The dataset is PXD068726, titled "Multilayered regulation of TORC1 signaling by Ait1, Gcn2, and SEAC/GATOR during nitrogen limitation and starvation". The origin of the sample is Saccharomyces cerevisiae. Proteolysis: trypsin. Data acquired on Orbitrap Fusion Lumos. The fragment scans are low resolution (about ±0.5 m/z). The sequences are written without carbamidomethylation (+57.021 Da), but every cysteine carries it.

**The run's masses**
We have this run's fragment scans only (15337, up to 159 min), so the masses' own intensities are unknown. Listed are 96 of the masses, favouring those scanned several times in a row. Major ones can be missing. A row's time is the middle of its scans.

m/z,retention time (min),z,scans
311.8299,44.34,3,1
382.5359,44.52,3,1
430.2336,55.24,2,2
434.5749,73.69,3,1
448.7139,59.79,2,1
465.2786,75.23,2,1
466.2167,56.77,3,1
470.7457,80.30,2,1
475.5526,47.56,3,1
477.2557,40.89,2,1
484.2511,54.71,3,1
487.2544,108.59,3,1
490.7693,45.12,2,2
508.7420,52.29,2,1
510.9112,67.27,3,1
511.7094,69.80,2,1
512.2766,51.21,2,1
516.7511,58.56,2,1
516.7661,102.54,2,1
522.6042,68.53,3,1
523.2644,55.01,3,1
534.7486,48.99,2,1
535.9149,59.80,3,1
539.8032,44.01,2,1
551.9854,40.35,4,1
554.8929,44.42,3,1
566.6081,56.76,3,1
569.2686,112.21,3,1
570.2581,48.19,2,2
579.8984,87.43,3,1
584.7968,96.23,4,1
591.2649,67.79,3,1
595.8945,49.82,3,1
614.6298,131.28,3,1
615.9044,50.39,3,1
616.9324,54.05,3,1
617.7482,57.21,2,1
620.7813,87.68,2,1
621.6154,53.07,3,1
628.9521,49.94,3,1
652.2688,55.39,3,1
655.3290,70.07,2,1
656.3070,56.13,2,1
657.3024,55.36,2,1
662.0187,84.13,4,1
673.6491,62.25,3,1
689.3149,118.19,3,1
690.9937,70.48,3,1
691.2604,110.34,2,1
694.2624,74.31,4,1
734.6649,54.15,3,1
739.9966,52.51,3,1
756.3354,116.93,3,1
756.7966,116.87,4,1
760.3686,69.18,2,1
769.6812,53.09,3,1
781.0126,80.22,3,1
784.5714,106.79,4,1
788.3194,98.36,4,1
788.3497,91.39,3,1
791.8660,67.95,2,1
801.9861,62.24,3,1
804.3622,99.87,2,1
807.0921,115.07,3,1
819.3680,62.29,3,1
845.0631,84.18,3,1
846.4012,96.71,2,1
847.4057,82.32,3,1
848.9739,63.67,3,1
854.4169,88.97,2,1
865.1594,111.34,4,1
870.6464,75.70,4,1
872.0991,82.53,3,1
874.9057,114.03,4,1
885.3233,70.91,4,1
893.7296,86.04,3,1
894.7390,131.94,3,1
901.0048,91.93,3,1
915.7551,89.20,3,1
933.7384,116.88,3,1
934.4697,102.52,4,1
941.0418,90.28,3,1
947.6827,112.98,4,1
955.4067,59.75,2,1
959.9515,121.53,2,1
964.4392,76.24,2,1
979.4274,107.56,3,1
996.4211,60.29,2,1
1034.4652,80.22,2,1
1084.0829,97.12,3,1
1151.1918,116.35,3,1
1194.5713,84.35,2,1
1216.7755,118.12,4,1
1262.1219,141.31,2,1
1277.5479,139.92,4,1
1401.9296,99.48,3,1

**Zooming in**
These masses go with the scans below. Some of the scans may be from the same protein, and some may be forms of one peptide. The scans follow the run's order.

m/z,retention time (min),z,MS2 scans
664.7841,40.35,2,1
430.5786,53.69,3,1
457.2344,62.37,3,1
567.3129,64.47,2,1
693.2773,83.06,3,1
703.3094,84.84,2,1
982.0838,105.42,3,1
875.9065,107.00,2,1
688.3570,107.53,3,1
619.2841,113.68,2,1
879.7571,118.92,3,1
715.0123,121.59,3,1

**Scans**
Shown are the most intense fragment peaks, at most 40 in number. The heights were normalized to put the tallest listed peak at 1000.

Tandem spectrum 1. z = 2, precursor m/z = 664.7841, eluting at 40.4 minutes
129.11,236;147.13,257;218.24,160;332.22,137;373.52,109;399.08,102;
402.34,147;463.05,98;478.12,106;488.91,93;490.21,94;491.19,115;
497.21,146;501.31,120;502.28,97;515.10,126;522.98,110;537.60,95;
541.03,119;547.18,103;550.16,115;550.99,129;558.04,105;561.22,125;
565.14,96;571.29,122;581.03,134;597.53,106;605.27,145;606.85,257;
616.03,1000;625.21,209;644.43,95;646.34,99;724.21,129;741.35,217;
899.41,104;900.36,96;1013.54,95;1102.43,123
Possible peptides:
* RGS(+79.97)DVEDASNAK (0.98)
Source protein: ATPase histone chaperone YTA7 (YTA7, P40340)
Interpreted peaks: 147.13 y1+ | 218.24 y2+ | 332.22 y3+ | 490.21 y5+ | 605.27 y6+ | 724.21 b6+ | 478.12 b4-H2O+ | 497.21 b5-H3PO4+ | 741.35 b7-H3PO4+ | 899.41 b9-H3PO4+ | 1013.54 b10-H3PO4+ | 129.11 a1+ or y1-H2O+ | 616.03 precursor-H3PO4++

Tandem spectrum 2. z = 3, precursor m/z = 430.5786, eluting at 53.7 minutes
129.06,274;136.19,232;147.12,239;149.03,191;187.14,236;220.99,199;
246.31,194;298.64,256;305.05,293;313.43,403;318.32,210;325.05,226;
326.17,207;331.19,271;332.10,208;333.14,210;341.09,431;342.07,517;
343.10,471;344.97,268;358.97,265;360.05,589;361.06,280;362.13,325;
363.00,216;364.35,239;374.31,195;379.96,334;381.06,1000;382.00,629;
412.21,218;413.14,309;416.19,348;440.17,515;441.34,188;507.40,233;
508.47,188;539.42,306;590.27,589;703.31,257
Possible peptides:
* RKSS(+79.97)LVVPPAR (0.55)
* RKS(+79.97)SLVVPPAR (0.40)
Source protein: Dual specificity protein kinase YAK1 (YAK1, P14680)
Interpreted peaks (best match): 246.31 y2+ | 440.17 y4+ | 539.42 y5+ | 129.06 a1+

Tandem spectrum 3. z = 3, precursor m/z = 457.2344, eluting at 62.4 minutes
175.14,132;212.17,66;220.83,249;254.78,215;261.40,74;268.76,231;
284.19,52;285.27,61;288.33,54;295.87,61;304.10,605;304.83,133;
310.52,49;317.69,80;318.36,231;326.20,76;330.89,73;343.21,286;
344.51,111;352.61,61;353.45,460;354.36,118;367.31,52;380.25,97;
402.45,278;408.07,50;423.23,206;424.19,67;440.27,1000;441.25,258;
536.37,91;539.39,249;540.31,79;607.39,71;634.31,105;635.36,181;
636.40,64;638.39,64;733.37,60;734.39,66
Possible peptides:
* RKS(+79.97)S(+79.97)LVVPPAR (0.99)
Source protein: Dual specificity protein kinase YAK1 (YAK1, P14680)
Interpreted peaks: 175.14 y1+ | 343.21 y3+ | 440.27 y4+ | 220.83 y4++ | 539.39 y5+ | 638.39 y6+ | 607.39 y10++ | 285.27 b2+ | 326.20 y3-NH3+ | 423.23 y4-NH3+ | 634.31 b5-H3PO4+ | 317.69 b5-H3PO4++ | 733.37 b6-H3PO4+ | 441.25 y4+ 13C | 540.31 y5+ 13C

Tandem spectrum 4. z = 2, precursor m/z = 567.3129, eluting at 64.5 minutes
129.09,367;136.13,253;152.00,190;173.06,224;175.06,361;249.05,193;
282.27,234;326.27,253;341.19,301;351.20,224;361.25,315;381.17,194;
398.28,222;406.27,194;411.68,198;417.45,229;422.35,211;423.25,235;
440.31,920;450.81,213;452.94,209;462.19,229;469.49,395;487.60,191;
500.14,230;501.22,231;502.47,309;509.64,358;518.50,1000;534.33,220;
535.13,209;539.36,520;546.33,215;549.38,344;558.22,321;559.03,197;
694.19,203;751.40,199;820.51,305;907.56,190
Compared with scan 3, the neutral mass is about 236.07 Da lighter. The peaks in common include scan 3's y1+, y4+ and y5+.
Possible peptides:
* KSS(+79.97)LVVPPAR (0.75)
* KS(+79.97)SLVVPPAR (0.20)
Source protein: Dual specificity protein kinase YAK1 (YAK1, P14680)
Interpreted peaks (best match): 175.06 y1+ | 440.31 y4+ | 539.36 y5+ | 751.40 y7+ | 694.19 b6+ | 326.27 y3-NH3+ | 422.35 y4-H2O+ | 423.25 y4-NH3+ | 820.51 y8-H3PO4+ | 907.56 y9-H3PO4+ | 398.28 b4-H3PO4+ | 518.50 precursor-H3PO4++ | 558.22 precursor-H2O++

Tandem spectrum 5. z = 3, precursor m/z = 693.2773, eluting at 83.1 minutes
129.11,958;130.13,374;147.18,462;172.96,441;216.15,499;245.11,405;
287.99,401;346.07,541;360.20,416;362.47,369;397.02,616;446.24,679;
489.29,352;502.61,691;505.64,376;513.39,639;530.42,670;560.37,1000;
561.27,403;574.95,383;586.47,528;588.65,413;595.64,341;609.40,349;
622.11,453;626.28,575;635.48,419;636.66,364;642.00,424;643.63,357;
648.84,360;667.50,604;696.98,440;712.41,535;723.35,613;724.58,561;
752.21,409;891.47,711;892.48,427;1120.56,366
Possible peptides:
* GDDEDDDVDLVS(+79.97)PHENAR (0.99)
Source protein: ATPase histone chaperone YTA7 (YTA7, P40340)
Interpreted peaks: 360.20 y3+ | 489.29 y4+ | 626.28 y5+ | 723.35 y6+ | 609.40 y10++ | 172.96 b2+ | 287.99 b3+ | 891.47 y8-H3PO4+ | 892.48 y8-H3PO4+ 13C

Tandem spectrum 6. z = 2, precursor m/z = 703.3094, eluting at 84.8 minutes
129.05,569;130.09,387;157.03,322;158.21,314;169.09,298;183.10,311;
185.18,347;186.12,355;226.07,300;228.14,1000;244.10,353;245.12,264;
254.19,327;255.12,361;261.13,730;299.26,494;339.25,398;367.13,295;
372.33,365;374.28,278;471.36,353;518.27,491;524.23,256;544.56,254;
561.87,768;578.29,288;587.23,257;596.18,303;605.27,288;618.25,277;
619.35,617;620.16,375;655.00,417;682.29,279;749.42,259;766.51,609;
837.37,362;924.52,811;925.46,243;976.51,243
Possible peptides:
* ANS(+79.97)ESAFTGSLNK (0.98)
Source protein: Guanine nucleotide exchange factor LTE1 (LTE1, P07866)
Interpreted peaks: 261.13 y2+ | 374.28 y3+ | 518.27 y5+ | 619.35 y6+ | 766.51 y7+ | 837.37 y8+ | 924.52 y9+ | 186.12 b2+ | 129.05 y1-H2O+ | 749.42 y7-NH3+ | 561.87 y11-H3PO4++ | 169.09 b2-NH3+ | 255.12 b3-H3PO4+ | 925.46 y9+ 13C

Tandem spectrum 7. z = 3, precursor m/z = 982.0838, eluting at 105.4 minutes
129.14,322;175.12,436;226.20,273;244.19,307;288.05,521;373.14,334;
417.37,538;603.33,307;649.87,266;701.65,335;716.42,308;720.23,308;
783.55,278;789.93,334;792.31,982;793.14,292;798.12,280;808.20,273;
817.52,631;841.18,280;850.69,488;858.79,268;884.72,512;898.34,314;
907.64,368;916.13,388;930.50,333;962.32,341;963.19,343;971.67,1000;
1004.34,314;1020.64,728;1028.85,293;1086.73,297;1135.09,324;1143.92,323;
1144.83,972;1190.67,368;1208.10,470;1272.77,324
Possible peptides:
* TSNEENDDENDNS(+79.97)RNEALTLADEIR (0.98)
Source protein: ATPase histone chaperone YTA7 (YTA7, P40340)
Interpreted peaks: 175.12 y1+ | 288.05 y2+ | 417.37 y3+ | 603.33 y5+ | 716.42 y6+ | 817.52 y7+ | 930.50 y8+ | 841.18 y14++ | 1020.64 y17++ | 850.69 b14++ | 907.64 b15++ | 1028.85 y18-H3PO4++ | 1086.73 y19-H3PO4++ | 1208.10 y21-H3PO4++ | 1272.77 y22-H3PO4++ | 858.79 b15-H3PO4++

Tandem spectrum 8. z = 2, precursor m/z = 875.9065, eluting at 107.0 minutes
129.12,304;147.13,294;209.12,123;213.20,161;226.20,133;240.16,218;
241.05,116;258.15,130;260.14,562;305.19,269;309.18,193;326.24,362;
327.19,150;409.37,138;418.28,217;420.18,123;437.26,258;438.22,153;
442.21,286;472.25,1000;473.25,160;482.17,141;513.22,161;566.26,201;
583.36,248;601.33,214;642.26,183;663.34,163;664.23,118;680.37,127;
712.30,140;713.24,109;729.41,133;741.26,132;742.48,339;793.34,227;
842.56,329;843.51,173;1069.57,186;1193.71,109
Possible peptides:
* EQS(+79.97)QENILQEPDLK (0.99)
Source protein: ATPase histone chaperone YTA7 (YTA7, P40340)
Interpreted peaks: 147.13 y1+ | 260.14 y2+ | 472.25 y4+ | 601.33 y5+ | 729.41 y6+ | 842.56 y7+ | 1069.57 y9+ | 258.15 b2+ | 129.12 y1-H2O+ | 583.36 y5-H2O+ | 712.30 y6-NH3+ | 240.16 b2-H2O+ | 473.25 y4+ 13C | 843.51 y7+ 13C

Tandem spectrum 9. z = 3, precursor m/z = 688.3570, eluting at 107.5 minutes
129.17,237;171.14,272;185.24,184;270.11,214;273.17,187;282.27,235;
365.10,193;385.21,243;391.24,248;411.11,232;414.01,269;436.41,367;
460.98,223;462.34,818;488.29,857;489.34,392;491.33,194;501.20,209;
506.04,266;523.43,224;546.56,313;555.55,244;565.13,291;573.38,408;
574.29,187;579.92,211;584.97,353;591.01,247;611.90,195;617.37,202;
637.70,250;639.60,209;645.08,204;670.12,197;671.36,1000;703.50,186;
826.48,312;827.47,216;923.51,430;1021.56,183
Possible peptides:
* RLSAYPPSTS(+79.97)PPLQPPFK (0.35)
* RLS(+79.97)AYPPSTSPPLQPPFK (0.35)
* RLSAYPPS(+79.97)TSPPLQPPFK (0.20)
* RLSAYPPST(+79.97)SPPLQPPFK (0.10)
Source protein: Dual specificity protein kinase YAK1 (YAK1, P14680)
Interpreted peaks (best match): 391.24 y3+ | 488.29 y4+ | 826.48 y7+ | 414.01 y7++ | 923.51 y8+ | 462.34 y8++ | 270.11 b2+ | 591.01 y11-H3PO4++ | 573.38 b5-H2O+ | 671.36 b6-NH3+ | 129.17 a1+ or y1-H2O+ | 639.60 y12-H3PO4++ or y11++ | 827.47 y7+ 13C

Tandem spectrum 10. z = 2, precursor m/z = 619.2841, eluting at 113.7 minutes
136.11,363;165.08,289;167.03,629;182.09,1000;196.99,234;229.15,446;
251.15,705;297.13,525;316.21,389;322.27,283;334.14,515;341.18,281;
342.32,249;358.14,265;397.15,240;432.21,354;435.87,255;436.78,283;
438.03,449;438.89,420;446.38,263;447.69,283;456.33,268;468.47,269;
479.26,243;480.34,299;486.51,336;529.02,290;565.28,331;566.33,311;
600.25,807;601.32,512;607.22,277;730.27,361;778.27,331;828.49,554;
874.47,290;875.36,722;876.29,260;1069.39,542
Possible peptides:
* HLT(+79.97)PAVELDY (0.99)
Source protein: Pre-mRNA-processing protein PRP40 (PRP40, P33203)
Interpreted peaks: 182.09 y1+ | 297.13 y2+ | 251.15 b2+ | 432.21 b3+ | 600.25 b5+ | 828.49 b7+ | 165.08 y1-NH3+ | 334.14 b3-H3PO4+ | 136.11 immonium Y

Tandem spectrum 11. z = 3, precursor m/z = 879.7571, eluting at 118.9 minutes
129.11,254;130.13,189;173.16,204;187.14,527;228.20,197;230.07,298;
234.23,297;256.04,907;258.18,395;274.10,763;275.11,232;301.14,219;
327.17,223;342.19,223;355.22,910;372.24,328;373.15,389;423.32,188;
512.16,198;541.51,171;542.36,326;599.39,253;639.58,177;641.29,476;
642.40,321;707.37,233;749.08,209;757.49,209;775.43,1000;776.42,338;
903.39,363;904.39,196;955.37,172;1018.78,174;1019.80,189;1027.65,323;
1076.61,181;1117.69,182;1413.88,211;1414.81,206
Possible peptides: none found

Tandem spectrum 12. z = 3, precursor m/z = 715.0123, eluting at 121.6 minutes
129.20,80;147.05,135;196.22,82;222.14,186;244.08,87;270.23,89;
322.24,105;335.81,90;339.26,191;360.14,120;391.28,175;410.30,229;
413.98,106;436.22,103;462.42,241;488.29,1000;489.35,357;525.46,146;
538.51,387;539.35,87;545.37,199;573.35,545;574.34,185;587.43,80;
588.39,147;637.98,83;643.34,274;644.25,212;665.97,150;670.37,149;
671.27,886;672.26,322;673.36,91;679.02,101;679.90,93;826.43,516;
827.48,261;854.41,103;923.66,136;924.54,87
Possible peptides:
* RLS(+79.97)AYPPSTS(+79.97)PPLQPPFK (0.65)
* RLS(+79.97)AYPPS(+79.97)TSPPLQPPFK (0.20)
* RLS(+79.97)AYPPST(+79.97)SPPLQPPFK (0.10)
Source protein: Dual specificity protein kinase YAK1 (YAK1, P14680)
Interpreted peaks (best match): 147.05 y1+ | 391.28 y3+ | 196.22 y3++ | 488.29 y4+ | 826.43 y7+ | 413.98 y7++ | 923.66 y8+ | 462.42 y8++ | 270.23 b2+ | 671.27 b5+ | 587.43 y10-H2O++ | 339.26 b3-H3PO4+ | 410.30 b4-H3PO4+ | 573.35 b5-H3PO4+ | 670.37 b6-H3PO4+ | 335.81 b6-H3PO4++ | 643.34 a5+ | 854.41 b8-H3PO4+ or y15++ | 489.35 y4+ 13C | 574.34 b5-H3PO4+ 13C | 672.26 b5+ 13C | 827.48 y7+ 13C | 924.54 y8+ 13C

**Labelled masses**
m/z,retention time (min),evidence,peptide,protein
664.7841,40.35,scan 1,RGS(+79.97)DVEDASNAK,YTA7
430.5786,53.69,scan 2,RKSS(+79.97)LVVPPAR (site uncertain),YAK1
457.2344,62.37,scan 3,RKS(+79.97)S(+79.97)LVVPPAR,YAK1
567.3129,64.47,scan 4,KSS(+79.97)LVVPPAR (site uncertain),YAK1
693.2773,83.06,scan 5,GDDEDDDVDLVS(+79.97)PHENAR,YTA7
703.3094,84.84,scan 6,ANS(+79.97)ESAFTGSLNK,LTE1
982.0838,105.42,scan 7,TSNEENDDENDNS(+79.97)RNEALTLADEIR,YTA7
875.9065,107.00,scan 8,EQS(+79.97)QENILQEPDLK,YTA7
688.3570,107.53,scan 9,RLSAYPPSTS(+79.97)PPLQPPFK (site uncertain),YAK1
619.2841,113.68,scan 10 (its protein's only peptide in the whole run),HLT(+79.97)PAVELDY,PRP40 (rests on one peptide)
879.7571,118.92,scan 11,unassigned,-
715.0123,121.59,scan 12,RLS(+79.97)AYPPSTS(+79.97)PPLQPPFK (site uncertain),YAK1

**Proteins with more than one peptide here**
- Scans 1, 5, 7 and 8: 4 peptides of ATPase histone chaperone YTA7 (YTA7, P40340). These scans cover residues 9-20, 83-100, 229-253 and 1140-1153 of its 1379 residues.
- Scans 2, 3, 4, 9 and 12: 3 peptides of Dual specificity protein kinase YAK1 (YAK1, P14680). These scans cover residues 125-135 and 238-255 of its 807 residues.